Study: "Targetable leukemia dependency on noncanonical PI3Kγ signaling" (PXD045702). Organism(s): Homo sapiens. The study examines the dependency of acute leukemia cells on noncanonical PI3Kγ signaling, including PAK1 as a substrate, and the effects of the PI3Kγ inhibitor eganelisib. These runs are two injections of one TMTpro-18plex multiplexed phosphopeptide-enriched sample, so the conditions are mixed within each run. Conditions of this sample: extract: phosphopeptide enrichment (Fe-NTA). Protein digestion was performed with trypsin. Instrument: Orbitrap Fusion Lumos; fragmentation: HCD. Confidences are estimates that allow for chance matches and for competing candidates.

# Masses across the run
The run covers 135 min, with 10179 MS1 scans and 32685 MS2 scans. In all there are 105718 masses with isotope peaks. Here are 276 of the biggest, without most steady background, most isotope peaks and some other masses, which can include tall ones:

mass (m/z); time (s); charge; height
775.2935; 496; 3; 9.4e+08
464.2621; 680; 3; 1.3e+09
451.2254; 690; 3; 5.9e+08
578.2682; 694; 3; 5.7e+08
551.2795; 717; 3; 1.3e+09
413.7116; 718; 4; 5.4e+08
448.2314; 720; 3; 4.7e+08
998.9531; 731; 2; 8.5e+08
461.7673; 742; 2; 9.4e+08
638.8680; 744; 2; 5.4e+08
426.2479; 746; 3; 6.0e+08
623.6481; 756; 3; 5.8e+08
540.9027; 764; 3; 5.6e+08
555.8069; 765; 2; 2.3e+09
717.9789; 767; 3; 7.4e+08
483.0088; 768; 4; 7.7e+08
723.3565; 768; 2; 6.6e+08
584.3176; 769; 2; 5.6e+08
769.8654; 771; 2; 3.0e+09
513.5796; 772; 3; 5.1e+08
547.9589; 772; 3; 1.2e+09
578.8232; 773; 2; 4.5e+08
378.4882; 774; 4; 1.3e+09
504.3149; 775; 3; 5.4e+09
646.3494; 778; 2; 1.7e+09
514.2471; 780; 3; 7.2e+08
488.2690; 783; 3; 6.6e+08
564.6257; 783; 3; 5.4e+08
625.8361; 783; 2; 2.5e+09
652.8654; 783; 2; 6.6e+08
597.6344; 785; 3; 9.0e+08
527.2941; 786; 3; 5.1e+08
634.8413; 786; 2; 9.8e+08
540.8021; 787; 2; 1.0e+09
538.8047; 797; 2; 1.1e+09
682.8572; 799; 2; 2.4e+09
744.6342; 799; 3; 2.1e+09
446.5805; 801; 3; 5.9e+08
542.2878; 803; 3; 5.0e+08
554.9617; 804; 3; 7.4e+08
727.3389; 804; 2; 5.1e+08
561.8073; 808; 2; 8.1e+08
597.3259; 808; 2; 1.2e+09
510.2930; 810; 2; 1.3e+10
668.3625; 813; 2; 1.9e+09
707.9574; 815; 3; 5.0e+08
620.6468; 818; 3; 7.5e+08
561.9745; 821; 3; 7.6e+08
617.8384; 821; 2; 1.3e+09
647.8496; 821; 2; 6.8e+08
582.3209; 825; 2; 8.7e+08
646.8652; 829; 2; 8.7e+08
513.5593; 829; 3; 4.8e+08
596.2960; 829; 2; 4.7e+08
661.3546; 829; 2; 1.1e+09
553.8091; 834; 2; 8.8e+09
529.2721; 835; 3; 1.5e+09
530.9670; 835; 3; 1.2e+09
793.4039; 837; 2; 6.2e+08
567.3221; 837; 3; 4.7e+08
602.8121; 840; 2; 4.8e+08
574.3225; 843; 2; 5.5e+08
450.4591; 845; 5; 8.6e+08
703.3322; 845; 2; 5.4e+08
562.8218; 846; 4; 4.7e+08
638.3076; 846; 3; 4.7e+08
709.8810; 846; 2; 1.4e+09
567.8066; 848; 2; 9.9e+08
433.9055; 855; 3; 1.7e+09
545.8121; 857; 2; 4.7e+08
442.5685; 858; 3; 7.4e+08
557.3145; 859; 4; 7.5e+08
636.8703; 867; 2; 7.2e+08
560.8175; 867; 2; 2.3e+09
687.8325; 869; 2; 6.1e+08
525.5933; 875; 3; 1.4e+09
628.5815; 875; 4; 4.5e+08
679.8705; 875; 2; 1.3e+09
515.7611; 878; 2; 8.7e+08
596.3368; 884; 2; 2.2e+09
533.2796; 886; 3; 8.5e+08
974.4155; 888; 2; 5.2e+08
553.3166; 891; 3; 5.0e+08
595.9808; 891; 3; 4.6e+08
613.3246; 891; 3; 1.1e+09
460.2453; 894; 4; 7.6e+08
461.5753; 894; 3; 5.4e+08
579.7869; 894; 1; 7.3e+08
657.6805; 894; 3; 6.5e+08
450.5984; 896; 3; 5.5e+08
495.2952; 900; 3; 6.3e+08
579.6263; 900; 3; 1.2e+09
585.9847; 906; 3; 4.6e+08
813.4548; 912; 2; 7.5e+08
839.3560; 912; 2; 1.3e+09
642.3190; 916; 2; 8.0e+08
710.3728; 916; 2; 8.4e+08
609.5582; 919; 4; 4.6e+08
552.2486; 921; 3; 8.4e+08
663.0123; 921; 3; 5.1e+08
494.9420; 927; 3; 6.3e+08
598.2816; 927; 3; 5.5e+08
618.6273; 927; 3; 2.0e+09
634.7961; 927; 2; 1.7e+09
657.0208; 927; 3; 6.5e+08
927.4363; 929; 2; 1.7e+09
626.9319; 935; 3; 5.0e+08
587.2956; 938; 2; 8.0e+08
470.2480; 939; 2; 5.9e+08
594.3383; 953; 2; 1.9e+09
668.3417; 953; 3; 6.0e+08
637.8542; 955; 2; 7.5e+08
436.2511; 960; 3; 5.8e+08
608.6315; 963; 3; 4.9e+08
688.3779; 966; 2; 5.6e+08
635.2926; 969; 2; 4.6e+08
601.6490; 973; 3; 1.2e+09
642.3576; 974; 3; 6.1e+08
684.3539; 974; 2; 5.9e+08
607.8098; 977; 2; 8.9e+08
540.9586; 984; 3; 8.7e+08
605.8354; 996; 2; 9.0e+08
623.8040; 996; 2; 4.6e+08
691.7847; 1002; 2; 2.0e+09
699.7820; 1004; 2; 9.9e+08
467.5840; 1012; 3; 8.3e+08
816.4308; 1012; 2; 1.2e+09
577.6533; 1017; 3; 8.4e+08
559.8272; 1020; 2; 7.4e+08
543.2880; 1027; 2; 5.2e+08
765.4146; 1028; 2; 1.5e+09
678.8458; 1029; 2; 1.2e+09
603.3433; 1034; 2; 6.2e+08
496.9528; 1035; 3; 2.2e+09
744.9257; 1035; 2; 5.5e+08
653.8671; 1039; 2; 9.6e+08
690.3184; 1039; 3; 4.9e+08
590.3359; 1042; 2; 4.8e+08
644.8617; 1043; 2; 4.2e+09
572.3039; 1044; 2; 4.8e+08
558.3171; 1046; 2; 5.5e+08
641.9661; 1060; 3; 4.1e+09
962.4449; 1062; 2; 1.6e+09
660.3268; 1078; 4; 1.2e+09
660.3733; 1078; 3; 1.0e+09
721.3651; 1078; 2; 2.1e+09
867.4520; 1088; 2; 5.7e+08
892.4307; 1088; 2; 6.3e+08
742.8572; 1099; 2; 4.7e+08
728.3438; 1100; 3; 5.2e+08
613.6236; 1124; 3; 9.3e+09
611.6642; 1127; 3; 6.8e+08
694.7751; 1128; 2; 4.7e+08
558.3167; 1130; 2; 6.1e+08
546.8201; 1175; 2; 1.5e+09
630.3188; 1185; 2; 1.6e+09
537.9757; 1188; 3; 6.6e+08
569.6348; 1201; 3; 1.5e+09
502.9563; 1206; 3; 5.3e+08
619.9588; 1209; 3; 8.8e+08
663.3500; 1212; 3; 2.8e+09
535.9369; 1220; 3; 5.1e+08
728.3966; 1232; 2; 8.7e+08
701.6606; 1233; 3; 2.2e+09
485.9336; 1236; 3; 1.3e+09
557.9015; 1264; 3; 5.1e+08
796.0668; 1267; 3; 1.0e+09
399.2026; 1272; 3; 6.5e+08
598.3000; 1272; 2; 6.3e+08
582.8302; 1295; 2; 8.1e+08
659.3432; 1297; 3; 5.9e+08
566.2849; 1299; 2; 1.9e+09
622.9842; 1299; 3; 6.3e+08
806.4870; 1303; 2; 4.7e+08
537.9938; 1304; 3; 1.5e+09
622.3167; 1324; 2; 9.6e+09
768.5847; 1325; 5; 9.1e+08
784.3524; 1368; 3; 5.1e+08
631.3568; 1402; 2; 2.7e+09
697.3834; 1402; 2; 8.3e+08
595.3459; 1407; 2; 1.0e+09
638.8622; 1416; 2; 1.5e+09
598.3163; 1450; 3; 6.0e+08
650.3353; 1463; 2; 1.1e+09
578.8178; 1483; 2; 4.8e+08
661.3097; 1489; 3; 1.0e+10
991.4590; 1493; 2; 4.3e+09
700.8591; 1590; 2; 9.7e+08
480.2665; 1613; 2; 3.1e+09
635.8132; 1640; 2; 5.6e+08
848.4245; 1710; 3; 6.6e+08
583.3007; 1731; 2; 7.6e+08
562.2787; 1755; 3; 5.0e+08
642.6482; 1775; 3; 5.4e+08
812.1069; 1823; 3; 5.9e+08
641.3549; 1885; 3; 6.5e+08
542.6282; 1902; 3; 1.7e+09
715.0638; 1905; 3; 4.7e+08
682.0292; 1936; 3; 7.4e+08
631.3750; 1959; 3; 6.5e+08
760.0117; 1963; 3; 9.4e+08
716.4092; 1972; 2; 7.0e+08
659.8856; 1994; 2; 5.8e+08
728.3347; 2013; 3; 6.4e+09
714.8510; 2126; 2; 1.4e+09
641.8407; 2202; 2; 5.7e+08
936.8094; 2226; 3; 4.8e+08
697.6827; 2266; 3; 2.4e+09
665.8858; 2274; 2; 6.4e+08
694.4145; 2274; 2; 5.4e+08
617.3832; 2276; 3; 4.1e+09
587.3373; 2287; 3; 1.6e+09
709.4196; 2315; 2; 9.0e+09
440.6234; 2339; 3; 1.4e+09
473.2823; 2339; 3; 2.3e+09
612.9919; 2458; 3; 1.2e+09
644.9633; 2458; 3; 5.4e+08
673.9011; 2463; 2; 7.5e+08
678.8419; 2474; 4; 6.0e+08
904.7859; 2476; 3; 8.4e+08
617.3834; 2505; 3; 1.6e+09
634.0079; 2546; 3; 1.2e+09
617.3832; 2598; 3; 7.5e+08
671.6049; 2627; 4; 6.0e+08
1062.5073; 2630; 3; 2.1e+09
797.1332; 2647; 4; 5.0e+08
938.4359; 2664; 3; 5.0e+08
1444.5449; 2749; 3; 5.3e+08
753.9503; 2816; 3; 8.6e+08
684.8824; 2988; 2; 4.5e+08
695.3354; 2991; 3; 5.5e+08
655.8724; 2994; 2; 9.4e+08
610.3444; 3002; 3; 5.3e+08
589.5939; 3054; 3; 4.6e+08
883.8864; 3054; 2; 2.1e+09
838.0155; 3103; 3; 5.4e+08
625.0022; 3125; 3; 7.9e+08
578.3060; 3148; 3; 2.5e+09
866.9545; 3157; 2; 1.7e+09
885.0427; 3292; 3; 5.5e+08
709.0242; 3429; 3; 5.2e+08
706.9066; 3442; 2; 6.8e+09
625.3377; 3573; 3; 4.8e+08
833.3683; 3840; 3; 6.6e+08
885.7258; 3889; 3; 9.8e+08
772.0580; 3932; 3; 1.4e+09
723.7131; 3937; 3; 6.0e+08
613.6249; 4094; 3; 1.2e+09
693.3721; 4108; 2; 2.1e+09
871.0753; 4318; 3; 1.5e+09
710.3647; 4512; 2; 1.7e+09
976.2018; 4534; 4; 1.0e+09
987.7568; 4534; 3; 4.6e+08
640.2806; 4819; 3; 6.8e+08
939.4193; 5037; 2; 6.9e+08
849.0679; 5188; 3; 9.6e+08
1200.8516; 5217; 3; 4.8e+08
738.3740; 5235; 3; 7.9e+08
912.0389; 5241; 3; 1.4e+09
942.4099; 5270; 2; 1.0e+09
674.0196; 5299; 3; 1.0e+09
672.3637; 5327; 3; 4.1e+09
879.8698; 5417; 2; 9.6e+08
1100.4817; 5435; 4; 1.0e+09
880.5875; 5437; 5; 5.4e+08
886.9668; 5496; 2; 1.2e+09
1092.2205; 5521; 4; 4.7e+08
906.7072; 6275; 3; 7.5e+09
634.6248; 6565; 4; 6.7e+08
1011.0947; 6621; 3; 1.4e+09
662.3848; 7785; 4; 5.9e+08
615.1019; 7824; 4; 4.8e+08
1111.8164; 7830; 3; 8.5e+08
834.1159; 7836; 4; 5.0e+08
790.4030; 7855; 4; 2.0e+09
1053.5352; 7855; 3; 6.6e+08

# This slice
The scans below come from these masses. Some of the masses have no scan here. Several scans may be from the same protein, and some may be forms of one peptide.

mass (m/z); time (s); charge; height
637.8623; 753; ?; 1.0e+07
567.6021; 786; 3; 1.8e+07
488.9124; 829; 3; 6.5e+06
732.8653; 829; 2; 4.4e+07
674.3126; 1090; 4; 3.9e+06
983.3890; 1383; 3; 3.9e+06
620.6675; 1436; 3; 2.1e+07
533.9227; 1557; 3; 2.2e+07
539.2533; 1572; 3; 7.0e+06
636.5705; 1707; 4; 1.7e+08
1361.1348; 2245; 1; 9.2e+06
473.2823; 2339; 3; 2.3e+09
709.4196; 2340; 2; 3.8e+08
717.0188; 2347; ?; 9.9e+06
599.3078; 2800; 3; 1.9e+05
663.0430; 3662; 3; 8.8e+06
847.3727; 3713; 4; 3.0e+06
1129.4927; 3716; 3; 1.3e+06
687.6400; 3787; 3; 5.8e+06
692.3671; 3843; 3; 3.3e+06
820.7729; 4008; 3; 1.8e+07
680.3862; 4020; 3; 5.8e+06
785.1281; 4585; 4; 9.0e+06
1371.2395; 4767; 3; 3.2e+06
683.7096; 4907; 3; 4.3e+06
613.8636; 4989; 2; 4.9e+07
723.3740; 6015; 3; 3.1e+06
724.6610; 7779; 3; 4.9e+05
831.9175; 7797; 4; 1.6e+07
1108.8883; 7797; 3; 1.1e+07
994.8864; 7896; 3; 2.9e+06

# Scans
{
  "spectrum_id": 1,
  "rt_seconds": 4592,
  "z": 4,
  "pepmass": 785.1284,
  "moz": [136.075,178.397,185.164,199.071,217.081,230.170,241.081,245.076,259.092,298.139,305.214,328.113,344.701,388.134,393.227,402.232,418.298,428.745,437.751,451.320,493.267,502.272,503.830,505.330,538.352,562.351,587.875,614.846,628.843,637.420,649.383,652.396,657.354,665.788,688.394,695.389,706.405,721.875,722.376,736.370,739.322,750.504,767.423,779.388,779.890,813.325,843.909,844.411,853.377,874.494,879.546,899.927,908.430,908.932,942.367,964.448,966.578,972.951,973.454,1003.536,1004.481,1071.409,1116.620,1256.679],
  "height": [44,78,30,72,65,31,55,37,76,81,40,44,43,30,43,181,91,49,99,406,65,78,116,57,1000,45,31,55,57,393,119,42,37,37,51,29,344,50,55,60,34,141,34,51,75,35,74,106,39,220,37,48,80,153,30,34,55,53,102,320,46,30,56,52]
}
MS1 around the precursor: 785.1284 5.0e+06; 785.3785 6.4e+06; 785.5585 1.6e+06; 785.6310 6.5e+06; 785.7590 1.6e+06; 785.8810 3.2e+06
Sequence: [TMTpro]-LSGSGPAELS[Phospho]AGEDEEEESELVSK[TMTpro]
Probability: 0.99
From: Rho GTPase-activating protein 9 (ARHGAP9, Q9BRR9)
Explained peaks: {"int ES-H2O": 199.07, "int ES": 217.08, "int EE-H2O": 241.08, "int ED": 245.08, "int EE": 259.09, "int PAE": 298.14, "whole tag": 305.21, "int EEE": 388.13, "b1": 418.30, "y1": 451.32, "b2": 505.33, "y2": 538.35, "b3": 562.35, "y3": 637.42, "b4": 649.38, "b5-H2O": 688.39, "b5": 706.41, "y4": 750.50, "b7": 874.49, "y5": 879.55, "y6": 966.58, "b8": 1003.54, "b9": 1116.62, "b11-H3PO4": 1256.68}

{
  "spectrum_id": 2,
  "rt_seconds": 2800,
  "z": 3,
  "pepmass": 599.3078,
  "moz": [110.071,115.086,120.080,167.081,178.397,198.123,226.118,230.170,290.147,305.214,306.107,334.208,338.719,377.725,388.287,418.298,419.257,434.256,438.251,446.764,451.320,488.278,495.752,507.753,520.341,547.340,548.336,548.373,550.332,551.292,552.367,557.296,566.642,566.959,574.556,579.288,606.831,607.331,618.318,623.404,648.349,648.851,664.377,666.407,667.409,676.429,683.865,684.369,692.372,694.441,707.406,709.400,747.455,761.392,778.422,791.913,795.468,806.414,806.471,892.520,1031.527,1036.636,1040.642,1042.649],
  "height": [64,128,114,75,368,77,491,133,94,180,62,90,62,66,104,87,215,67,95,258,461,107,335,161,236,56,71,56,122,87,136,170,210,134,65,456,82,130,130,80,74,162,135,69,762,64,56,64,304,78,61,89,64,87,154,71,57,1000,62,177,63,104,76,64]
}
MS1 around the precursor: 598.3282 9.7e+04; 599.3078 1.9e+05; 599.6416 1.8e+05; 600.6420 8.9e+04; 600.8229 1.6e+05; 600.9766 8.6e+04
Sequence: [TMTpro]-NC[Carbamidomethyl]LNPQFS[Phospho]K[TMTpro]
Probability: 0.99
From: Copine-3 (CPNE3, O75131)
Explained peaks: {"immonium F": 120.08, "int PQ-CO": 198.12, "int PQ": 226.12, "whole tag": 305.21, "y3-H3PO4(2+)": 334.21, "b1": 419.26, "y5-H3PO4(2+)": 446.76, "y1": 451.32, "y5(2+)": 495.75, "y2-H3PO4": 520.34, "a2": 551.29, "p-H3PO4(3+)": 566.64, "b2": 579.29, "y2": 618.32, "a3": 664.38, "y3-H3PO4": 667.41, "b3": 692.37, "a4": 778.42, "y4-H3PO4": 795.47, "b4": 806.41, "y5-H3PO4": 892.52, "b6": 1031.53}

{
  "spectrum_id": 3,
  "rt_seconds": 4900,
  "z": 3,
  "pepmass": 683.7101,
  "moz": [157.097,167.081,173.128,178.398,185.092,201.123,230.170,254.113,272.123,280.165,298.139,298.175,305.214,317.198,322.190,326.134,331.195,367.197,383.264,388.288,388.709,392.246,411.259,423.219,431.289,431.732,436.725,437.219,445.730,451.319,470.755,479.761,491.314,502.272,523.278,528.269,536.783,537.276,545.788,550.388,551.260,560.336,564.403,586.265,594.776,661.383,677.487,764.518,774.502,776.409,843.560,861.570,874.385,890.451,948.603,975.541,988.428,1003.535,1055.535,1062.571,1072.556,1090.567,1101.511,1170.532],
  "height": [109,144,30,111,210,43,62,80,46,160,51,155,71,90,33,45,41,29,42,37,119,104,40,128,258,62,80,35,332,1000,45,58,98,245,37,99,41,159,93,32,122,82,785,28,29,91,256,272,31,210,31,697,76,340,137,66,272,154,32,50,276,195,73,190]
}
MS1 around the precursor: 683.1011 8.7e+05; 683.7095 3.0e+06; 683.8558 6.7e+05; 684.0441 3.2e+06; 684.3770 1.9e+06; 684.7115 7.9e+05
Sequence: [TMTpro]-SVS[Phospho]TDNLSPSLLK[TMTpro]
Probability: 0.90
Also possible: [TMTpro]-SVST[Phospho]DNLSPSLLK[TMTpro], 0.10
Positional isomers that this scan does not fully resolve.
From: Rho GTPase-activating protein 9 (ARHGAP9, Q9BRR9)
Explained peaks, assuming the first: {"int SP-CO": 157.10, "int SP-H2O": 167.08, "int LS-CO": 173.13, "int SP": 185.09, "int LS": 201.12, "int SPS-H2O": 254.11, "int SPS": 272.12, "int LSP-H2O": 280.17, "int LSP": 298.18, "whole tag": 305.21, "b1": 392.25, "int PSLL": 411.26, "y5(2+)": 431.29, "y1": 451.32, "b2": 491.31, "b3-H3PO4": 560.34, "y2": 564.40, "b4-H3PO4": 661.38, "y3": 677.49, "y4": 764.52, "b5-H3PO4": 776.41, "y5-H2O": 843.56, "y5": 861.57, "b5": 874.39, "b6-H3PO4": 890.45, "y6": 948.60, "b6": 988.43, "b7-H3PO4": 1003.54, "b8-H3PO4": 1090.57, "b7": 1101.51, "b8-H2O": 1170.53}

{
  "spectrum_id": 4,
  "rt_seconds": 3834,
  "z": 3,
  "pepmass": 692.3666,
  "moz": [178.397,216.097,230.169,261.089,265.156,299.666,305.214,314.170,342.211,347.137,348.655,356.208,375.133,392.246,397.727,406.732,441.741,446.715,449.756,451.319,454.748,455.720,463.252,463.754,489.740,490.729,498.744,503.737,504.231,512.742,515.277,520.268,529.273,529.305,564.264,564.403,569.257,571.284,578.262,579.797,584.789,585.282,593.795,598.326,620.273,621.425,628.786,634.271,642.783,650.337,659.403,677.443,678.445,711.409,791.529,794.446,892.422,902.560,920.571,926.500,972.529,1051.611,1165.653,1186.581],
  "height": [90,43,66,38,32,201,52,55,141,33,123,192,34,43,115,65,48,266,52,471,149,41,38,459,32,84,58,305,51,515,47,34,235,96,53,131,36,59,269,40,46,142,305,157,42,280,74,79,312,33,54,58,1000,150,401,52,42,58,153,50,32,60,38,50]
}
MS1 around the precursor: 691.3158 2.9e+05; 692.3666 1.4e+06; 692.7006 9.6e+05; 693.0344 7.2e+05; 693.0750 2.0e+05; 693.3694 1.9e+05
Sequence: [TMTpro]-SHS[Phospho]ITNMEIGGLK[TMTpro]
Probability: 0.99
From: Erbin (ERBIN, Q96RT1)
Explained peaks: {"int TN": 216.10, "int ME": 261.09, "b2(2+)": 265.16, "b3-H3PO4(2+)": 299.67, "whole tag": 305.21, "int TNM": 347.14, "b3(2+)": 348.66, "b4-H3PO4(2+)": 356.21, "int NME": 375.13, "b1": 392.25, "b5-H3PO4(2+)": 406.73, "b5-H2O(2+)": 446.72, "y1": 451.32, "b5(2+)": 455.72, "b6-H3PO4(2+)": 463.75, "b6-H2O(2+)": 503.74, "b6-NH3(2+)": 504.23, "b6(2+)": 512.74, "b7-H3PO4(2+)": 529.27, "b2": 529.31, "y2": 564.40, "b7-H2O(2+)": 569.26, "b7(2+)": 578.26, "b8-H3PO4(2+)": 593.80, "b3-H3PO4": 598.33, "y3": 621.43, "b8-NH3(2+)": 634.27, "b8(2+)": 642.78, "b9-H3PO4(2+)": 650.34, "y4": 678.45, "b4-H3PO4": 711.41, "y5": 791.53, "b5-H2O": 892.42, "y6-H2O": 902.56, "y6": 920.57, "b6-H3PO4": 926.50, "y7": 1051.61, "y8": 1165.65, "b8-H3PO4": 1186.58}

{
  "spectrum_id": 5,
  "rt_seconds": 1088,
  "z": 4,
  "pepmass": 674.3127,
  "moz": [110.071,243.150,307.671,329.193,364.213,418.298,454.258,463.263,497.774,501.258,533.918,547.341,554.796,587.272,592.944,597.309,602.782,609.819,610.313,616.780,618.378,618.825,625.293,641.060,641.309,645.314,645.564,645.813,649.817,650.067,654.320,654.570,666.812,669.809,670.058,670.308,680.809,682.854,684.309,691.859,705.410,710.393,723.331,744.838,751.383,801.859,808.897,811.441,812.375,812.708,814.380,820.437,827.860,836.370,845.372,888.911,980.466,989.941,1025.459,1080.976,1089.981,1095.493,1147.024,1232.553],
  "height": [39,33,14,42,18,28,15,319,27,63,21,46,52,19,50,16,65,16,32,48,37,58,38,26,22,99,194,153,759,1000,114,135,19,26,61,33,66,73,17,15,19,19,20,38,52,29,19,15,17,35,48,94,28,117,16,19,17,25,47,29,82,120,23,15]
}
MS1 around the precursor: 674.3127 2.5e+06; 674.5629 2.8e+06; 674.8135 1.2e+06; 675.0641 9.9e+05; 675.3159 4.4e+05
Sequence: [TMTpro]-LEASDC[Carbamidomethyl]DHQQNS[Phospho]PTLERPGR
Probability: 0.99
From: Nicotinamide/nicotinic acid mononucleotide adenylyltransferase 1 (NMNAT1, Q9HAN9)
Explained peaks: {"immonium H": 110.07, "y4(2+)": 243.15, "y5(2+)": 307.67, "y3": 329.19, "y6(2+)": 364.21, "b1": 418.30, "y8-H2O(2+)": 454.26, "y8(2+)": 463.26, "y9-H3PO4(2+)": 497.77, "y13(3+)": 533.92, "b2": 547.34, "y10-H3PO4(2+)": 554.80, "y5-NH3": 597.31, "b8(2+)": 616.78, "b3": 618.38, "y11-H3PO4(2+)": 618.83, "p-H3PO4(4+)": 649.82, "p-H3PO4(4+) iso1": 650.07, "p-H2O(4+)": 669.81, "p-NH3(4+)": 670.06, "p-NH3(4+) iso1": 670.31, "b9(2+)": 680.81, "y12-H3PO4(2+)": 682.85, "b4": 705.41, "y6-NH3": 710.39, "y12-NH3(2+)": 723.33, "b10(2+)": 744.84, "y13-H3PO4(2+)": 751.38, "b11(2+)": 801.86, "y14-H3PO4(2+)": 808.90, "y7-NH3": 811.44, "b5": 820.44, "b12-H3PO4(2+)": 836.37, "y15-H3PO4(2+)": 888.91, "b6": 980.47, "y17-H3PO4(2+)": 989.94, "y18-H3PO4(2+)": 1025.46, "y19-H3PO4(2+)": 1089.98, "b7": 1095.49, "b8": 1232.55}

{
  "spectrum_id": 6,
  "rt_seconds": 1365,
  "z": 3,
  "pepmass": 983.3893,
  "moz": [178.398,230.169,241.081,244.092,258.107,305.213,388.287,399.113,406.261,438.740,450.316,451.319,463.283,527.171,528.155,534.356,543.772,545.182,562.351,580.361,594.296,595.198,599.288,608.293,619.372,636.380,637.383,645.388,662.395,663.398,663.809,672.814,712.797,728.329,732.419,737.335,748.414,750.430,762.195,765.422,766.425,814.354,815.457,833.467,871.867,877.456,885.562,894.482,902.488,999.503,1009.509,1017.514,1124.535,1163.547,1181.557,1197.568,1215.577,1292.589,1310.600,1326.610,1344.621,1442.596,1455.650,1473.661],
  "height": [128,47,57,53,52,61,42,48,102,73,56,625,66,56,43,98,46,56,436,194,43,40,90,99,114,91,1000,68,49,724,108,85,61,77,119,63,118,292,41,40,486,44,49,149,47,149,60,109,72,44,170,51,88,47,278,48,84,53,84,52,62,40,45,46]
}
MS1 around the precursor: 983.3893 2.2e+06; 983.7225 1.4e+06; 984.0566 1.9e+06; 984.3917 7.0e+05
Sequence: unknown

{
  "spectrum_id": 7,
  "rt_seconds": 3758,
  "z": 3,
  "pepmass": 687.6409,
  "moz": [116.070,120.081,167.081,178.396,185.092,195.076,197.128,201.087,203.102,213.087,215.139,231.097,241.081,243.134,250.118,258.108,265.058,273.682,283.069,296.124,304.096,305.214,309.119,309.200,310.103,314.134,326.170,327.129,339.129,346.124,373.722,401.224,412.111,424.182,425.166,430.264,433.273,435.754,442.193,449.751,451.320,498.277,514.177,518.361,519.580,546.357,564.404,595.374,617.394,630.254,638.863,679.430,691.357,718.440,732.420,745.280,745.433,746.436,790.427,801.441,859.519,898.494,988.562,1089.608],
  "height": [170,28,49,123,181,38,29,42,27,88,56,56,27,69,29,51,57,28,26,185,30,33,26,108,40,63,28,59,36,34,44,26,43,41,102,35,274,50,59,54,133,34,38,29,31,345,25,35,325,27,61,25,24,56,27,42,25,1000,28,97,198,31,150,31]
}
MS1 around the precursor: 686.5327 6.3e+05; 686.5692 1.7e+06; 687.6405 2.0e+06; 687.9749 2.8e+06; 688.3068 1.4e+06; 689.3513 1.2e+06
Sequence: [TMTpro]-QLAELETEDGMQES[Phospho]P
Probability: 0.99
From: Myotubularin-related protein 9 (MTMR9, Q96QG7)
Explained peaks: {"y1": 116.07, "y2-H3PO4": 185.09, "int AE": 201.09, "int ET-CO": 203.10, "int ET-H2O": 213.09, "int EL-CO": 215.14, "int ET": 231.10, "int EL": 243.13, "int QE": 258.11, "y2-H2O": 265.06, "y2": 283.07, "int DGM": 304.10, "whole tag": 305.21, "y3-H3PO4": 314.13, "int TED": 346.12, "y3": 412.11, "b1": 433.27, "y4-H3PO4": 442.19, "a2": 518.36, "b2": 546.36, "b3": 617.39, "y6-H3PO4": 630.25, "a4": 718.44, "y7-H3PO4": 745.28, "b4": 746.44, "b5": 859.52, "b6": 988.56, "b7": 1089.61}

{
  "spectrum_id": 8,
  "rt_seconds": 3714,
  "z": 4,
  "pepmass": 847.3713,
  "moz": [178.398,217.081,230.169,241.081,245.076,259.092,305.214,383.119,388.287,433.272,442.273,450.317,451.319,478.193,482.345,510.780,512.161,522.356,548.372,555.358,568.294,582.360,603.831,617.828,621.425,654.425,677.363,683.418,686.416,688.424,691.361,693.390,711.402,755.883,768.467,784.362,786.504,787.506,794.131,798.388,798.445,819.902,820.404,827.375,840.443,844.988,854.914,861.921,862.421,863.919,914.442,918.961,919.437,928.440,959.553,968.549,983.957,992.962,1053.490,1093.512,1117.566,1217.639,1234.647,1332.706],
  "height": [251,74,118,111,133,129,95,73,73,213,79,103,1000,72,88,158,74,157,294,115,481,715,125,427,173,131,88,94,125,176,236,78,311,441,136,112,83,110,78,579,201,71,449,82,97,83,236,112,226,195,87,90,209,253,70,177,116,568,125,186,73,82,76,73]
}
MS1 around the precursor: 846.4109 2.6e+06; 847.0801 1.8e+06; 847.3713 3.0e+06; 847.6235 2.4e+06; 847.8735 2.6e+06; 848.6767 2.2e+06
Sequence: [TMTpro]-HIVNHDDVFEESEELS[Phospho]S[Phospho]DEEMK[TMTpro]
Probability: 0.85
Also possible: [TMTpro]-HIVNHDDVFEES[Phospho]EELS[Phospho]SDEEMK[TMTpro], 0.10; [TMTpro]-HIVNHDDVFEES[Phospho]EELSS[Phospho]DEEMK[TMTpro], 0.05
Positional isomers that this scan does not fully resolve.
From: Erbin (ERBIN, Q96RT1)
Explained peaks, assuming the first: {"int ES": 217.08, "int EE-H2O": 241.08, "int DE": 245.08, "int EE": 259.09, "whole tag": 305.21, "b1": 442.27, "y1": 451.32, "b6(2+)": 510.78, "b2": 555.36, "b7(2+)": 568.29, "y2": 582.36, "b8(2+)": 617.83, "b3": 654.43, "b9(2+)": 691.36, "y3-H2O": 693.39, "y3": 711.40, "b10(2+)": 755.88, "b4": 768.47, "b11(2+)": 820.40, "y4": 840.44, "b12-H2O(2+)": 854.91, "b12(2+)": 863.92, "b13-H2O(2+)": 919.44, "b13(2+)": 928.44, "b14-H2O(2+)": 983.96, "b14(2+)": 992.96, "b7-H2O": 1117.57, "b8": 1234.65}

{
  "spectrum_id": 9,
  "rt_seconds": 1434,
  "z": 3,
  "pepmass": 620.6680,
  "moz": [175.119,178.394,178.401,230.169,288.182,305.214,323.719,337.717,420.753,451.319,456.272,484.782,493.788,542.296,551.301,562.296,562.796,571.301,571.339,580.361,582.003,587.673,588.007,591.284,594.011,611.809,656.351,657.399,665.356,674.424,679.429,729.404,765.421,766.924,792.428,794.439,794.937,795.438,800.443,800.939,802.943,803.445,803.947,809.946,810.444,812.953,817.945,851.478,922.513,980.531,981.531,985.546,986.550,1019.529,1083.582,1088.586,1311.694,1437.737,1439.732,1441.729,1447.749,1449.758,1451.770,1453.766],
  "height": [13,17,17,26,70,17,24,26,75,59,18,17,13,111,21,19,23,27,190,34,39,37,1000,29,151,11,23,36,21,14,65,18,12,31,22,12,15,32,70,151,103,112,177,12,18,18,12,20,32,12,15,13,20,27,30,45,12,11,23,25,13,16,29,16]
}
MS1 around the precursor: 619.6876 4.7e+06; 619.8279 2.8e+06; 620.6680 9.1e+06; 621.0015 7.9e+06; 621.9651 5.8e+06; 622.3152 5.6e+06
Sequence: [TMTpro]-NRVPS[Phospho]AGDVEK[TMTpro]
Probability: 0.99
From: Mitochondrial import receptor subunit TOM34 (TOMM34, Q15785)
Explained peaks: {"b2(2+)": 288.18, "whole tag": 305.21, "b3(2+)": 337.72, "b5-H3PO4(2+)": 420.75, "y1": 451.32, "b6-H3PO4(2+)": 456.27, "b7-H3PO4(2+)": 484.78, "b8-H3PO4(2+)": 542.30, "y2": 580.36, "p-H3PO4(3+)": 588.01, "b8(2+)": 591.28, "b10-H3PO4(2+)": 656.35, "b3-NH3": 657.40, "b3": 674.42, "y3": 679.43, "y5": 851.48, "y6": 922.51, "b8-H3PO4": 1083.58, "y8-H3PO4": 1088.59, "b10-H3PO4": 1311.69, "y10": 1441.73}

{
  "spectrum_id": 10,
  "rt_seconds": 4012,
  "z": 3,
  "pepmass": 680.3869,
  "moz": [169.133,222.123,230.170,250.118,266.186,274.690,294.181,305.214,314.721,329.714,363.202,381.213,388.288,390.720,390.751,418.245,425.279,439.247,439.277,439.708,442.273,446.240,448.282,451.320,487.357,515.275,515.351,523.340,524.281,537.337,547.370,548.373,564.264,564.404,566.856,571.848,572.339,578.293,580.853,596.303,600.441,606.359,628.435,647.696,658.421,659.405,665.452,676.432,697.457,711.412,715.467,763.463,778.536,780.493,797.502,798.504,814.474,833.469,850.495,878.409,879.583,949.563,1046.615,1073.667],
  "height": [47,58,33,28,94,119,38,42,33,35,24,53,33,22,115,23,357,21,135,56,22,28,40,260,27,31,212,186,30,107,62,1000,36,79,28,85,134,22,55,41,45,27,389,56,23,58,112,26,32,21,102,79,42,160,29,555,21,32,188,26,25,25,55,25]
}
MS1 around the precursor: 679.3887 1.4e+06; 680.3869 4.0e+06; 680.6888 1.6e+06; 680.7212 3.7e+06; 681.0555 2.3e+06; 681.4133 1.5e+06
Sequence: [TMTpro]-PLIST[Phospho]PPVSSQPK[TMTpro]
Probability: 0.98
From: WW domain-containing adapter protein with coiled-coil (WAC, Q9BTA9)
Explained peaks: {"y2(2+)": 274.69, "int PPV": 294.18, "whole tag": 305.21, "int PPVS": 381.21, "y1": 451.32, "a2": 487.36, "b2": 515.35, "y2": 548.37, "y8(2+)": 572.34, "int PPVSSQ": 596.30, "a3": 600.44, "b3": 628.44, "y3-H2O": 658.42, "y3-NH3": 659.41, "y3": 676.43, "b4-H2O": 697.46, "b4": 715.47, "y4": 763.46, "b5-H3PO4": 798.50, "y5-NH3": 833.47, "y5": 850.50, "y6": 949.56, "y7": 1046.62}

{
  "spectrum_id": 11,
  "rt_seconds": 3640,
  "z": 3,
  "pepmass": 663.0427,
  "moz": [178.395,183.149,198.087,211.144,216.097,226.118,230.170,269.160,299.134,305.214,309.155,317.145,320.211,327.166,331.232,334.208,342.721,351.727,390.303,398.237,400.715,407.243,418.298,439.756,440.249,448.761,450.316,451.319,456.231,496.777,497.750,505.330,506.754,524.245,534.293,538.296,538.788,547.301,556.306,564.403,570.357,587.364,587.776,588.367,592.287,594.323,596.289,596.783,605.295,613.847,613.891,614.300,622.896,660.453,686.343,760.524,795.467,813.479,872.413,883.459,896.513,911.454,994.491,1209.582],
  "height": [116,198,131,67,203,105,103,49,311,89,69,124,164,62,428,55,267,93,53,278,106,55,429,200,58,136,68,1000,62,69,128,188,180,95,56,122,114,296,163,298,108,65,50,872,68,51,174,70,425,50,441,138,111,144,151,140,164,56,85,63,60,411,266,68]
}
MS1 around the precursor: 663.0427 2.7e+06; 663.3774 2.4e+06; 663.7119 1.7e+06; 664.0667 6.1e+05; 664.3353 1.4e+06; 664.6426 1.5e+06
Sequence: [TMTpro]-IST[Phospho]PQTNTVPIK[TMTpro]
Probability: 0.98
From: WW domain-containing adapter protein with coiled-coil (WAC, Q9BTA9)
Explained peaks: {"int TNT-H2O": 299.13, "whole tag": 305.21, "int PQT-H2O": 309.16, "int TNT": 317.15, "int PQT": 327.17, "y3(2+)": 331.23, "a1": 390.30, "b1": 418.30, "y1": 451.32, "b2": 505.33, "y2": 564.40, "b3-H3PO4": 588.37, "b3": 686.34, "y4": 760.52, "b5-H3PO4": 813.48, "a5": 883.46, "b5": 911.45, "b6-H2O": 994.49, "b8-H2O": 1209.58}

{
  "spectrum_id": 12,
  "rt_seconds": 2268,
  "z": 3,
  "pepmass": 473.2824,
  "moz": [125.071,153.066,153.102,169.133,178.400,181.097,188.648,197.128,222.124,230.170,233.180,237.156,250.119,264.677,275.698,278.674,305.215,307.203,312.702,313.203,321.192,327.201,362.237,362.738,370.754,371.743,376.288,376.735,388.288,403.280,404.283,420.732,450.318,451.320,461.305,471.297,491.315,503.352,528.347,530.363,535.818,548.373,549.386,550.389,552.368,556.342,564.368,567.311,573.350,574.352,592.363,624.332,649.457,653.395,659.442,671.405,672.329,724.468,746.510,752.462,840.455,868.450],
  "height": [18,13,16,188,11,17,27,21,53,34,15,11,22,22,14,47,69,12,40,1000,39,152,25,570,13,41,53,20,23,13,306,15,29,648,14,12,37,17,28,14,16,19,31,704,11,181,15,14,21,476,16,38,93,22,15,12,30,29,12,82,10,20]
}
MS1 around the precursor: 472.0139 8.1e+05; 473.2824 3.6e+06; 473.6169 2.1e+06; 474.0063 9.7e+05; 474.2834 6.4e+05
Sequence: [TMTpro]-VST[Phospho]PVVK[TMTpro]
Probability: 0.95
Also possible: [TMTpro]-VS[Phospho]TPVVK[TMTpro], 0.05
Positional isomers that this scan does not fully resolve.
From: WW domain-containing adapter protein with coiled-coil (WAC, Q9BTA9)
Explained peaks, assuming the first: {"int PV-CO": 169.13, "int PV": 197.13, "y2(2+)": 275.70, "whole tag": 305.22, "a1": 376.29, "b1": 404.28, "y1": 451.32, "b2": 491.32, "y2": 550.39, "b3-H3PO4": 574.35, "y3": 649.46, "b4-H3PO4": 671.41, "b3": 672.33, "y4": 746.51, "a5": 840.46, "b5": 868.45}

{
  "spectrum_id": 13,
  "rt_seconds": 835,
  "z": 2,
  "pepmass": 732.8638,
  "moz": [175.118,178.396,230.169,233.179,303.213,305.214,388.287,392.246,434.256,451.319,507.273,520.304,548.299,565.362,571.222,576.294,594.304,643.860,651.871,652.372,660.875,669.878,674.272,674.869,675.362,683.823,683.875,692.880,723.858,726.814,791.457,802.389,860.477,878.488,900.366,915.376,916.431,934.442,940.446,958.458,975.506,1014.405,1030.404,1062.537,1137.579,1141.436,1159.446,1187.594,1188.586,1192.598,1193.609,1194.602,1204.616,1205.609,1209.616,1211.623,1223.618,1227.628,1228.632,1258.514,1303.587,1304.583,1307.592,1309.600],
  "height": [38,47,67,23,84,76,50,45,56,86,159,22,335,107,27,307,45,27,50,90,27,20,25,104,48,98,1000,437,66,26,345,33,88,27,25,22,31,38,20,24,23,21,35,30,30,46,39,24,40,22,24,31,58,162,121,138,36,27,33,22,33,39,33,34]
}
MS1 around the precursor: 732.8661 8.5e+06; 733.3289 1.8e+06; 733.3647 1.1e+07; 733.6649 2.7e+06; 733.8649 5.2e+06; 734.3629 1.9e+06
Sequence: [TMTpro]-SDS[Phospho]PENK[TMTpro]
Probability: 0.99
From: WW domain-containing adapter protein with coiled-coil (WAC, Q9BTA9)
Explained peaks: {"whole tag": 305.21, "b1": 392.25, "y1": 451.32, "b2": 507.27, "y2": 565.36, "b3-H3PO4": 576.29, "b3": 674.27, "p-H3PO4(2+)": 683.88, "p-H2O(2+)": 723.86, "y4": 791.46, "b5-H3PO4": 802.39, "y5-H3PO4": 860.48, "b5": 900.37, "b6-H3PO4": 916.43, "y5-H2O": 940.45, "y5": 958.46, "y6-H3PO4": 975.51, "b6": 1014.41}

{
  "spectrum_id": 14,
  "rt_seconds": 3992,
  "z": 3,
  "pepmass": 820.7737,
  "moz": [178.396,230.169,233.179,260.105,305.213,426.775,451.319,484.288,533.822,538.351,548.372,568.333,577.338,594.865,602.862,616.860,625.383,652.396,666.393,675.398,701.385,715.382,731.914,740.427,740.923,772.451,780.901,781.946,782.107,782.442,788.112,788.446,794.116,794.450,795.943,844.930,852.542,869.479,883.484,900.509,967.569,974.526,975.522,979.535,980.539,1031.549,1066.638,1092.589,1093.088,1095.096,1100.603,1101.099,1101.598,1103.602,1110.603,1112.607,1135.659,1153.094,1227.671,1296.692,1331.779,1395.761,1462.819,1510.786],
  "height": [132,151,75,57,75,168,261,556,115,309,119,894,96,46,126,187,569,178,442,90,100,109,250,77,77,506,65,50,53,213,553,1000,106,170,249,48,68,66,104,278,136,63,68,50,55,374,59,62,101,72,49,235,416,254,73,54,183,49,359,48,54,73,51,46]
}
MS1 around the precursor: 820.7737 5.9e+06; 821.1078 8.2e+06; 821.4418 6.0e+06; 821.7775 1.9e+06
Sequence: [TMTpro]-K[TMTpro]DDVS[Phospho]PVMQFSSK[TMTpro]
Probability: 0.99
From: Protein-associating with the carboxyl-terminal domain of ezrin (SCYL3, Q8IZE3)
Explained peaks: {"int MQ": 260.11, "whole tag": 305.21, "b2(2+)": 426.78, "y1": 451.32, "b3(2+)": 484.29, "b4(2+)": 533.82, "y2": 538.35, "b5-H3PO4(2+)": 568.33, "b6-H3PO4(2+)": 616.86, "y3": 625.38, "b7-H3PO4(2+)": 666.39, "b7(2+)": 715.38, "b8-H3PO4(2+)": 731.91, "y4": 772.45, "b8(2+)": 780.90, "p-H3PO4(3+)": 788.11, "p-H3PO4(3+) iso1": 788.45, "b9-H3PO4(2+)": 795.94, "b9(2+)": 844.93, "b2": 852.54, "b10-H3PO4(2+)": 869.48, "y5-NH3": 883.48, "y5": 900.51, "b3": 967.57, "y6": 1031.55, "b4": 1066.64, "y7-H2O": 1112.61, "b5-H3PO4": 1135.66, "y8": 1227.67, "y9-H3PO4": 1296.69, "b7-H3PO4": 1331.78, "y10-H3PO4": 1395.76, "b8-H3PO4": 1462.82, "y11-H3PO4": 1510.79}

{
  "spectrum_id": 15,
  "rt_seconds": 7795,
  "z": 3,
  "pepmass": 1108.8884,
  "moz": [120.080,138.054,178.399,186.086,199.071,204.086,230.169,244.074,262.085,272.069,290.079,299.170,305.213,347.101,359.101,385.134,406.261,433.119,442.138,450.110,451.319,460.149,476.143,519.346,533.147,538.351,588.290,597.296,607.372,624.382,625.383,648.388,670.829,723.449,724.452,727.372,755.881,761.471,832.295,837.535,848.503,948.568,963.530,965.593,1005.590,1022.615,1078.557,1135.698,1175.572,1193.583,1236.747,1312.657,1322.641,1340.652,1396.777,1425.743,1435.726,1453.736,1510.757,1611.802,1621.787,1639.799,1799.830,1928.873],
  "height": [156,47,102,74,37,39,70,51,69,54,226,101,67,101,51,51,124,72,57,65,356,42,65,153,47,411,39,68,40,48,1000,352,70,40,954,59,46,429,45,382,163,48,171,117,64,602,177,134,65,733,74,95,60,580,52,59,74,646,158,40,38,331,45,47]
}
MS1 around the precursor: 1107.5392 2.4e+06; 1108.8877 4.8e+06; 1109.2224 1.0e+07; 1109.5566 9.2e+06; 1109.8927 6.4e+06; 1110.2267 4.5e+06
Sequence: [TMTpro]-TIELSDDDFLGEC[Carbamidomethyl]EC[Carbamidomethyl]TLGQIVSSK[TMTpro]
Probability: 0.99
From: Copine-3 (CPNE3, O75131)
Explained peaks: {"immonium F": 120.08, "int GQ": 186.09, "int C[Carbamidomethyl]T-H2O": 244.07, "int C[Carbamidomethyl]T": 262.09, "int EC[Carbamidomethyl]-H2O": 272.07, "int EC[Carbamidomethyl]": 290.08, "int LGQ": 299.17, "whole tag": 305.21, "int GEC[Carbamidomethyl]": 347.10, "b1": 406.26, "int SDDD": 433.12, "int C[Carbamidomethyl]EC[Carbamidomethyl]": 450.11, "y1": 451.32, "int GEC[Carbamidomethyl]E": 476.14, "b2": 519.35, "y2": 538.35, "y3-H2O": 607.37, "y3": 625.38, "b3": 648.39, "y4": 724.45, "b4": 761.47, "y5": 837.54, "b5": 848.50, "y6-NH3": 948.57, "b6": 963.53, "y6": 965.59, "y7-NH3": 1005.59, "y7": 1022.62, "b7": 1078.56, "y8": 1135.70, "b8-H2O": 1175.57, "b8": 1193.58, "y9": 1236.75, "a9": 1312.66, "b9-H2O": 1322.64, "b9": 1340.65, "y10": 1396.78, "a10": 1425.74, "b10-H2O": 1435.73, "b10": 1453.74, "b11": 1510.76, "a12": 1611.80, "b12-H2O": 1621.79, "b12": 1639.80, "b13": 1799.83, "b14": 1928.87}

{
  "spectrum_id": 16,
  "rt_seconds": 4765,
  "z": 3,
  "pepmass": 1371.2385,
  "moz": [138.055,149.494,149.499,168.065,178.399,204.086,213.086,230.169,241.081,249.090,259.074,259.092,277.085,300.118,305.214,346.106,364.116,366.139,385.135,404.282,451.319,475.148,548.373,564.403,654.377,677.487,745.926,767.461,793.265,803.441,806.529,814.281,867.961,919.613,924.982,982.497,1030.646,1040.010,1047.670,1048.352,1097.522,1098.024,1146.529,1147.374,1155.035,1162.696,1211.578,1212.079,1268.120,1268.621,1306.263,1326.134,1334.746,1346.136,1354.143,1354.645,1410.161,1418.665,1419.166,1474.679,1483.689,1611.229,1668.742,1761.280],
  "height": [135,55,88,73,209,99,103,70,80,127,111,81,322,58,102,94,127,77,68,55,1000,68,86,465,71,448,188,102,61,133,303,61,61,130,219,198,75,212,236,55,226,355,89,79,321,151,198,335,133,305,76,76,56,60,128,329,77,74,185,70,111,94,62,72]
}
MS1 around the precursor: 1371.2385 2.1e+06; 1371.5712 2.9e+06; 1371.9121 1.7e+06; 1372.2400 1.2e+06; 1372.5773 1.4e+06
Sequence: unidentified

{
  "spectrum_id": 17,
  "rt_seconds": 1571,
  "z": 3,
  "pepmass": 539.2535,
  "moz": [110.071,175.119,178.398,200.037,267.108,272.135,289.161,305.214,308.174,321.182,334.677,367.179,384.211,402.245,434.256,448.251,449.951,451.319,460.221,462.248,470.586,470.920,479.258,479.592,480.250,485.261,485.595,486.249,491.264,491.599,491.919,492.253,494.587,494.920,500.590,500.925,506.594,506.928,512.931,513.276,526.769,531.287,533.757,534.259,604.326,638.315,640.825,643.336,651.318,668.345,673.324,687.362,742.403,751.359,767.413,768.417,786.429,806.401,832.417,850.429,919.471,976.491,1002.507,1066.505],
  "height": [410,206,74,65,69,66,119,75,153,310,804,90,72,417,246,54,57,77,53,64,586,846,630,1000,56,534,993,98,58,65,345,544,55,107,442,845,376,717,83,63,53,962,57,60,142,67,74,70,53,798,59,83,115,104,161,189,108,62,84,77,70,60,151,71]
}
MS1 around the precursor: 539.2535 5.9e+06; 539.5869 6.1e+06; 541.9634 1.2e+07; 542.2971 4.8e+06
Sequence: [TMTpro]-ETS[Phospho]M[Oxidation]VHELNR
Probability: 0.65
Also possible: [TMTpro]-ET[Phospho]SM[Oxidation]VHELNR, 0.35
Positional isomers that this scan does not fully resolve.
From: Protein transport protein Sec61 subunit alpha isoform 1 (SEC61A1, P61619)
Explained peaks, assuming the first: {"immonium H": 110.07, "y1": 175.12, "y2-NH3": 272.14, "y2": 289.16, "whole tag": 305.21, "y5(2+)": 334.68, "y6(2+)": 384.21, "y3": 402.25, "b1": 434.26, "int VHEL": 479.26, "p-H3PO4(3+)": 506.59, "y4-H2O": 513.28, "y4": 531.29, "b3-H3PO4": 604.33, "y5-NH3": 651.32, "y5": 668.35, "b4-H3PO4": 751.36, "y6": 767.41, "b5-H3PO4": 850.43}

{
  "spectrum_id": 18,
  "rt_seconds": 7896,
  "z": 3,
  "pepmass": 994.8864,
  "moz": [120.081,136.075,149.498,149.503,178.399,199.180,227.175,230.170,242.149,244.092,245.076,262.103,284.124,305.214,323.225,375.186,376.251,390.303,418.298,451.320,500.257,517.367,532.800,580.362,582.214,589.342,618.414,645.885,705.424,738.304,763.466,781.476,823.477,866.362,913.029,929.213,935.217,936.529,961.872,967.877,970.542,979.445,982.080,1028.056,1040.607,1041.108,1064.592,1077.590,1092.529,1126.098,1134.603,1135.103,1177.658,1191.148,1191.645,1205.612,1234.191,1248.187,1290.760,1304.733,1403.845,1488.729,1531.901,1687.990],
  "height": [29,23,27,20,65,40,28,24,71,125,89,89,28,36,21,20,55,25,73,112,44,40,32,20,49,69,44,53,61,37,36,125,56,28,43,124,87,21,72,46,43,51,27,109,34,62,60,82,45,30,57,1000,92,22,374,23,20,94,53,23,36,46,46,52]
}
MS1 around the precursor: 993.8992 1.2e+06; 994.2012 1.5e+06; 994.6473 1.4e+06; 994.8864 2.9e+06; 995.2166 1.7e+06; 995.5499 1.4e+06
Sequence: [TMTpro]-IVTYPGELLLQGVHDDVDIILLQD
Probability: 0.99
From: Costars family protein ABRACL (ABRACL, Q9P1F3)
Explained peaks: {"immonium Y": 136.08, "int LL-CO": 199.18, "int LL": 227.18, "int LQ": 242.15, "y2-H2O": 244.09, "y2-NH3": 245.08, "y2": 262.10, "int PGE": 284.12, "whole tag": 305.21, "y3": 375.19, "a1": 390.30, "b1": 418.30, "b2": 517.37, "b3": 618.41, "b4-H2O": 763.47, "b4": 781.48, "b14(2+)": 913.03, "b15(2+)": 970.54, "b16(2+)": 1028.06, "b7": 1064.59, "b17(2+)": 1077.59, "b18-H2O(2+)": 1126.10, "b18(2+)": 1135.10, "b19(2+)": 1191.65, "b20(2+)": 1248.19, "b9": 1290.76, "b21(2+)": 1304.73, "b10": 1403.85, "b11": 1531.90, "b13": 1687.99}

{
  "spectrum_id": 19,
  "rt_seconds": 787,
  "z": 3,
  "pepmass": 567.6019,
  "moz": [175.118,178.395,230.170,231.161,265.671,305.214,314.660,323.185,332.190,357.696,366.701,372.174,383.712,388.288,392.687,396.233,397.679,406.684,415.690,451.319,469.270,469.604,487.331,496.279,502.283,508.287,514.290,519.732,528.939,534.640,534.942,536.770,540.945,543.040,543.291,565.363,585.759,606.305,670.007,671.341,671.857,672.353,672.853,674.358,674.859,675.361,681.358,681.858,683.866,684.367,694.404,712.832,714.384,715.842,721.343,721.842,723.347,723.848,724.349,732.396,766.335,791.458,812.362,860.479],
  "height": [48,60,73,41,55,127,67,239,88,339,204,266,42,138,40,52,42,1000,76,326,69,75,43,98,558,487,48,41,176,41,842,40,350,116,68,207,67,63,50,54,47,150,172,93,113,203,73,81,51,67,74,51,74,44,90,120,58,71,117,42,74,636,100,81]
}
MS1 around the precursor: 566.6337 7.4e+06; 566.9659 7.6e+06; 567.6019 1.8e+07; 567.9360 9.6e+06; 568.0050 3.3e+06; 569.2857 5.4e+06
Compared with scan 13, the neutral mass is about 236.07 Da heavier. The peaks in common include scan 13's y1, y2 and y4.
Sequence: [TMTpro]-RS[Phospho]DS[Phospho]PENK[TMTpro]
Probability: 0.99
From: WW domain-containing adapter protein with coiled-coil (WAC, Q9BTA9)
Explained peaks: {"b1(2+)": 231.16, "b2-H3PO4(2+)": 265.67, "whole tag": 305.21, "b2(2+)": 314.66, "b3-H3PO4(2+)": 323.19, "b3(2+)": 372.17, "y4(2+)": 396.23, "b4-H3PO4(2+)": 406.68, "y1": 451.32, "b6-H3PO4(2+)": 519.73, "p-H3PO4(3+)": 534.94, "y2": 565.36, "y3": 694.40, "y4": 791.46, "b4-H3PO4": 812.36, "y5-H3PO4": 860.48}

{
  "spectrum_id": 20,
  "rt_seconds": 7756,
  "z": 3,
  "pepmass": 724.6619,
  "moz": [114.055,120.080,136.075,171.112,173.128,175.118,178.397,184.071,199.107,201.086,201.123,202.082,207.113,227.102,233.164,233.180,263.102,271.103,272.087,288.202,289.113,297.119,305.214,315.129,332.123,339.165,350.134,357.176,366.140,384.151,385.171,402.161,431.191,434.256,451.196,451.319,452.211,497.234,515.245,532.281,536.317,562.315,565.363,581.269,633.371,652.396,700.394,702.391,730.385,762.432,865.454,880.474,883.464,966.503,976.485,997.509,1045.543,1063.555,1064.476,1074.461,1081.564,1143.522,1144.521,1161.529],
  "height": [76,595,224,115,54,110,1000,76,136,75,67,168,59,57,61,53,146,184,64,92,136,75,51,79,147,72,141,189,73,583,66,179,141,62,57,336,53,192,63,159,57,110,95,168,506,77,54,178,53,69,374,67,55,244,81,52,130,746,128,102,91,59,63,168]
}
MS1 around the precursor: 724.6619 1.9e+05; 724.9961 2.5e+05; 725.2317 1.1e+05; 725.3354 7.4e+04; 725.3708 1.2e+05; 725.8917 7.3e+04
Sequence: [Acetyl]-ASNSIFDSFPTYS[Phospho]PTFIR
Probability: 0.99
From: Isoform 2 of Runt-related transcription factor 3 (RUNX3, Q13761-2)
Explained peaks: {"b1": 114.06, "immonium F": 120.08, "immonium Y": 136.08, "int PT-CO": 171.11, "int SI-CO": 173.13, "y1": 175.12, "int SN-H2O": 184.07, "int PT": 199.11, "b2": 201.09, "int SI": 201.12, "int SN": 202.08, "int FD": 263.10, "int SNS-H2O": 271.10, "y2": 288.20, "int SNS": 289.11, "b3-H2O": 297.12, "b3": 315.13, "int FDS-H2O": 332.12, "int FDS": 350.13, "b4-H2O": 384.15, "b4": 402.16, "b5-H2O": 497.23, "b5": 515.25, "y9-H3PO4(2+)": 532.28, "y4": 536.32, "y9(2+)": 581.27, "y5": 633.37, "y6-H3PO4": 702.39, "y7-H3PO4": 865.45, "y8-H3PO4": 966.50, "y9-H3PO4": 1063.56, "y8": 1064.48, "y9-H2O": 1143.52, "y9-H2O iso1": 1144.52, "y9": 1161.53}

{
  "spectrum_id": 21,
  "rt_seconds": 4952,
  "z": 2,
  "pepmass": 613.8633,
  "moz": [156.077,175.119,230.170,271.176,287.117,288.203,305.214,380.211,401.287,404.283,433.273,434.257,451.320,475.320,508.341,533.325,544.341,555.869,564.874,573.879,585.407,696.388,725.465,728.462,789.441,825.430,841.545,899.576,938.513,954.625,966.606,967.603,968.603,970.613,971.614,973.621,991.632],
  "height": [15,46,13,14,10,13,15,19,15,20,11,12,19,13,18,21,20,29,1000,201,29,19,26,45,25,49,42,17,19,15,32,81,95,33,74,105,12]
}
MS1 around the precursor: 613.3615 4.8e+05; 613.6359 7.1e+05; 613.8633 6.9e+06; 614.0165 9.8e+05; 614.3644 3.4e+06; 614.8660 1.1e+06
Sequence: [TMTpro]-LGS[Phospho]ALLIR
Probability: 0.99
From: Collagen alpha-1(XIX) chain (COL19A1, Q14993)
Explained peaks: {"y1": 175.12, "y2-NH3": 271.18, "y2": 288.20, "whole tag": 305.21, "y3": 401.29, "b2": 475.32, "b3-H3PO4": 544.34, "p-H3PO4(2+)": 564.87, "y5": 585.41, "b5-H3PO4": 728.46, "b6-H3PO4": 841.55, "b7-H3PO4": 954.63}

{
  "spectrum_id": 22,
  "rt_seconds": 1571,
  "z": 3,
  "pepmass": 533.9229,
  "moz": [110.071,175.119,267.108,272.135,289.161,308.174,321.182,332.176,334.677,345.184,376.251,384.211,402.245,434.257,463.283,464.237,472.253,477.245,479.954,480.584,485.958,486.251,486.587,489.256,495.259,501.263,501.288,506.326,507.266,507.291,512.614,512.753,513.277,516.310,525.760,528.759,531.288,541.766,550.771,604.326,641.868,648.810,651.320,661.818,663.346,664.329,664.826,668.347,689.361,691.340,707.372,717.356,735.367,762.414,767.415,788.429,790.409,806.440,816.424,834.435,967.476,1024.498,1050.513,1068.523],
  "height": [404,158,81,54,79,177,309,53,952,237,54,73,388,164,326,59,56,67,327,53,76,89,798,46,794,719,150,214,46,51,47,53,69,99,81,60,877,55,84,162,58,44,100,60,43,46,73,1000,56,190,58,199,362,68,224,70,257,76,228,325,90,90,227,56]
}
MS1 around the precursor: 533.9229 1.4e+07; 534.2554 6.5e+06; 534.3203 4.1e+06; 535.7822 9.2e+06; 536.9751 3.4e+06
Sequence: [TMTpro]-ETS[Phospho]MVHELNR
Probability: 0.90
Also possible: [TMTpro]-ET[Phospho]SMVHELNR, 0.05
Positional isomers that this scan does not fully resolve.
From: Protein transport protein Sec61 subunit alpha isoform 1 (SEC61A1, P61619)
Explained peaks, assuming the first: {"immonium H": 110.07, "y1": 175.12, "int HE": 267.11, "y2-NH3": 272.14, "y2": 289.16, "y5(2+)": 334.68, "y6(2+)": 384.21, "y3": 402.25, "b1": 434.26, "b6-H3PO4(2+)": 486.25, "p-H3PO4(3+)": 501.26, "y4-H2O": 513.28, "y4": 531.29, "b7-H3PO4(2+)": 550.77, "b3-H3PO4": 604.33, "y5-NH3": 651.32, "b9-H3PO4(2+)": 664.33, "b9-H3PO4(2+) iso1": 664.83, "y5": 668.35, "b4-H3PO4": 735.37, "y6": 767.42, "b5-H3PO4": 834.44, "y8-H3PO4": 967.48, "y9-H3PO4": 1068.52}

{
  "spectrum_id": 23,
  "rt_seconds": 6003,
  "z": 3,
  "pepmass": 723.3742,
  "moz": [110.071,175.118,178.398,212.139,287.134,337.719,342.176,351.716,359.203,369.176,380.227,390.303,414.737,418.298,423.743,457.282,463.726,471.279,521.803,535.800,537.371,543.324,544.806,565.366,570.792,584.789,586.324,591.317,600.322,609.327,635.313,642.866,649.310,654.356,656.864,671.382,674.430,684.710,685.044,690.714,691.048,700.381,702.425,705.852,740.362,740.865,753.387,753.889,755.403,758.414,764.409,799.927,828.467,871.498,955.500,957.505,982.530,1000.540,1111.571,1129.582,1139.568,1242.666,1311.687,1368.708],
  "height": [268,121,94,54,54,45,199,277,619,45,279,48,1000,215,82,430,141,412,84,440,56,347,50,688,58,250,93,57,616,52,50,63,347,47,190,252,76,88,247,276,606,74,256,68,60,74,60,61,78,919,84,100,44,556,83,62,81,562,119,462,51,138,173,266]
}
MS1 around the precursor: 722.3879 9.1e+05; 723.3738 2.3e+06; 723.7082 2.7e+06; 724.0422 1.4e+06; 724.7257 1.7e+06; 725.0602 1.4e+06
Sequence: [TMTpro]-LFHGS[Phospho]LEELSQALPSR
Probability: 0.99
From: Rho GTPase-activating protein 9 (ARHGAP9, Q9BRR9)
Explained peaks: {"immonium H": 110.07, "y1": 175.12, "int SQA": 287.13, "y3-NH3": 342.18, "b3(2+)": 351.72, "y3": 359.20, "b4(2+)": 380.23, "a1": 390.30, "b5-H3PO4(2+)": 414.74, "b1": 418.30, "b5(2+)": 463.73, "b6-H3PO4(2+)": 471.28, "b7-H3PO4(2+)": 535.80, "a2": 537.37, "y5": 543.32, "b2": 565.37, "b7(2+)": 584.79, "b8-H3PO4(2+)": 600.32, "b8(2+)": 649.31, "y6-NH3": 654.36, "b9-H3PO4(2+)": 656.86, "y6": 671.38, "a3": 674.43, "p-H3PO4(3+)": 690.71, "p-H3PO4(3+) iso1": 691.05, "b10-H3PO4(2+)": 700.38, "b3": 702.43, "b9(2+)": 705.85, "b10-H2O(2+)": 740.36, "b10-H2O(2+) iso1": 740.87, "y14-H3PO4(2+)": 753.39, "y14-H3PO4(2+) iso1": 753.89, "y7": 758.41, "b11-H3PO4(2+)": 764.41, "b12-H3PO4(2+)": 799.93, "b5-H3PO4": 828.47, "y8": 871.50, "y9-H2O": 982.53, "y9": 1000.54, "y10-H2O": 1111.57, "y10": 1129.58, "y11": 1242.67, "y12-H3PO4": 1311.69, "y13-H3PO4": 1368.71}

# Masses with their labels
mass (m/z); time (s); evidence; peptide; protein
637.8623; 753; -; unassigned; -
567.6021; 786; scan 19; [TMTpro]-RS[Phospho]DS[Phospho]PENK[TMTpro]; WAC
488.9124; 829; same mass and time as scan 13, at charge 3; [TMTpro]-SDS[Phospho]PENK[TMTpro]; WAC
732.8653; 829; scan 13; [TMTpro]-SDS[Phospho]PENK[TMTpro]; WAC
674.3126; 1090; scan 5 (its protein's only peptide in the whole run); [TMTpro]-LEASDC[Carbamidomethyl]DHQQNS[Phospho]PTLERPGR; NMNAT1 (rests on one peptide)
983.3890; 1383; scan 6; unassigned; -
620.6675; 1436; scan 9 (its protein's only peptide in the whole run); [TMTpro]-NRVPS[Phospho]AGDVEK[TMTpro]; TOMM34 (rests on one peptide)
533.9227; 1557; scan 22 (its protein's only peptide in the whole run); [TMTpro]-ETS[Phospho]MVHELNR (site uncertain); SEC61A1 (rests on one peptide)
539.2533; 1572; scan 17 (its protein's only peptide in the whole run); [TMTpro]-ETS[Phospho]M[Oxidation]VHELNR (site uncertain); SEC61A1 (rests on one peptide)
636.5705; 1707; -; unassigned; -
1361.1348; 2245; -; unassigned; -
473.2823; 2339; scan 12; [TMTpro]-VST[Phospho]PVVK[TMTpro] (site uncertain); WAC
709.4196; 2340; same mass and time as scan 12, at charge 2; [TMTpro]-VST[Phospho]PVVK[TMTpro] (site uncertain); WAC
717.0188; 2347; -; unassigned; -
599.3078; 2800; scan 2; [TMTpro]-NC[Carbamidomethyl]LNPQFS[Phospho]K[TMTpro]; CPNE3
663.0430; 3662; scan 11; [TMTpro]-IST[Phospho]PQTNTVPIK[TMTpro]; WAC
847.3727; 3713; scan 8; [TMTpro]-HIVNHDDVFEESEELS[Phospho]S[Phospho]DEEMK[TMTpro] (site uncertain); ERBIN
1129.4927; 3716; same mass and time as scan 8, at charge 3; [TMTpro]-HIVNHDDVFEESEELS[Phospho]S[Phospho]DEEMK[TMTpro] (site uncertain); ERBIN
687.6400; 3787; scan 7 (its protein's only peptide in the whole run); [TMTpro]-QLAELETEDGMQES[Phospho]P; MTMR9 (rests on one peptide)
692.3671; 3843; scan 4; [TMTpro]-SHS[Phospho]ITNMEIGGLK[TMTpro]; ERBIN
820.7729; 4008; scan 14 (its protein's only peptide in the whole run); [TMTpro]-K[TMTpro]DDVS[Phospho]PVMQFSSK[TMTpro]; SCYL3 (rests on one peptide)
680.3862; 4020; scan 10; [TMTpro]-PLIST[Phospho]PPVSSQPK[TMTpro]; WAC
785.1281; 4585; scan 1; [TMTpro]-LSGSGPAELS[Phospho]AGEDEEEESELVSK[TMTpro]; ARHGAP9
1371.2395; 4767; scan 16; unassigned; -
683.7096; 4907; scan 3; [TMTpro]-SVS[Phospho]TDNLSPSLLK[TMTpro] (site uncertain); ARHGAP9
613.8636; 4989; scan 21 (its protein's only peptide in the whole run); [TMTpro]-LGS[Phospho]ALLIR; COL19A1 (rests on one peptide)
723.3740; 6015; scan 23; [TMTpro]-LFHGS[Phospho]LEELSQALPSR; ARHGAP9
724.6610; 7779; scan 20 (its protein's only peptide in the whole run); [Acetyl]-ASNSIFDSFPTYS[Phospho]PTFIR; RUNX3 (rests on one peptide)
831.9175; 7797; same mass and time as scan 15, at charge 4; [TMTpro]-TIELSDDDFLGEC[Carbamidomethyl]EC[Carbamidomethyl]TLGQIVSSK[TMTpro]; CPNE3
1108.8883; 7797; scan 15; [TMTpro]-TIELSDDDFLGEC[Carbamidomethyl]EC[Carbamidomethyl]TLGQIVSSK[TMTpro]; CPNE3
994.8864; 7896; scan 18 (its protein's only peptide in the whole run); [TMTpro]-IVTYPGELLLQGVHDDVDIILLQD; ABRACL (rests on one peptide)

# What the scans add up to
- Scans 1, 3 and 23: 3 peptides of Rho GTPase-activating protein 9 (ARHGAP9, Q9BRR9). These scans cover residues 109-124, 142-154 and 466-489 of its 750 residues.
- Scans 2 and 15: 2 peptides of Copine-3 (CPNE3, O75131). These scans cover residues 53-61 and 86-109 of its 537 residues.
- Scans 4 and 8: 2 peptides of Erbin (ERBIN, Q96RT1). These scans cover residues 587-608 and 870-882 of its 1412 residues.
- Scans 10, 11, 12, 13 and 19: 5 peptides of WW domain-containing adapter protein with coiled-coil (WAC, Q9BTA9). These scans cover residues 61-68 and 455-486 of its 647 residues.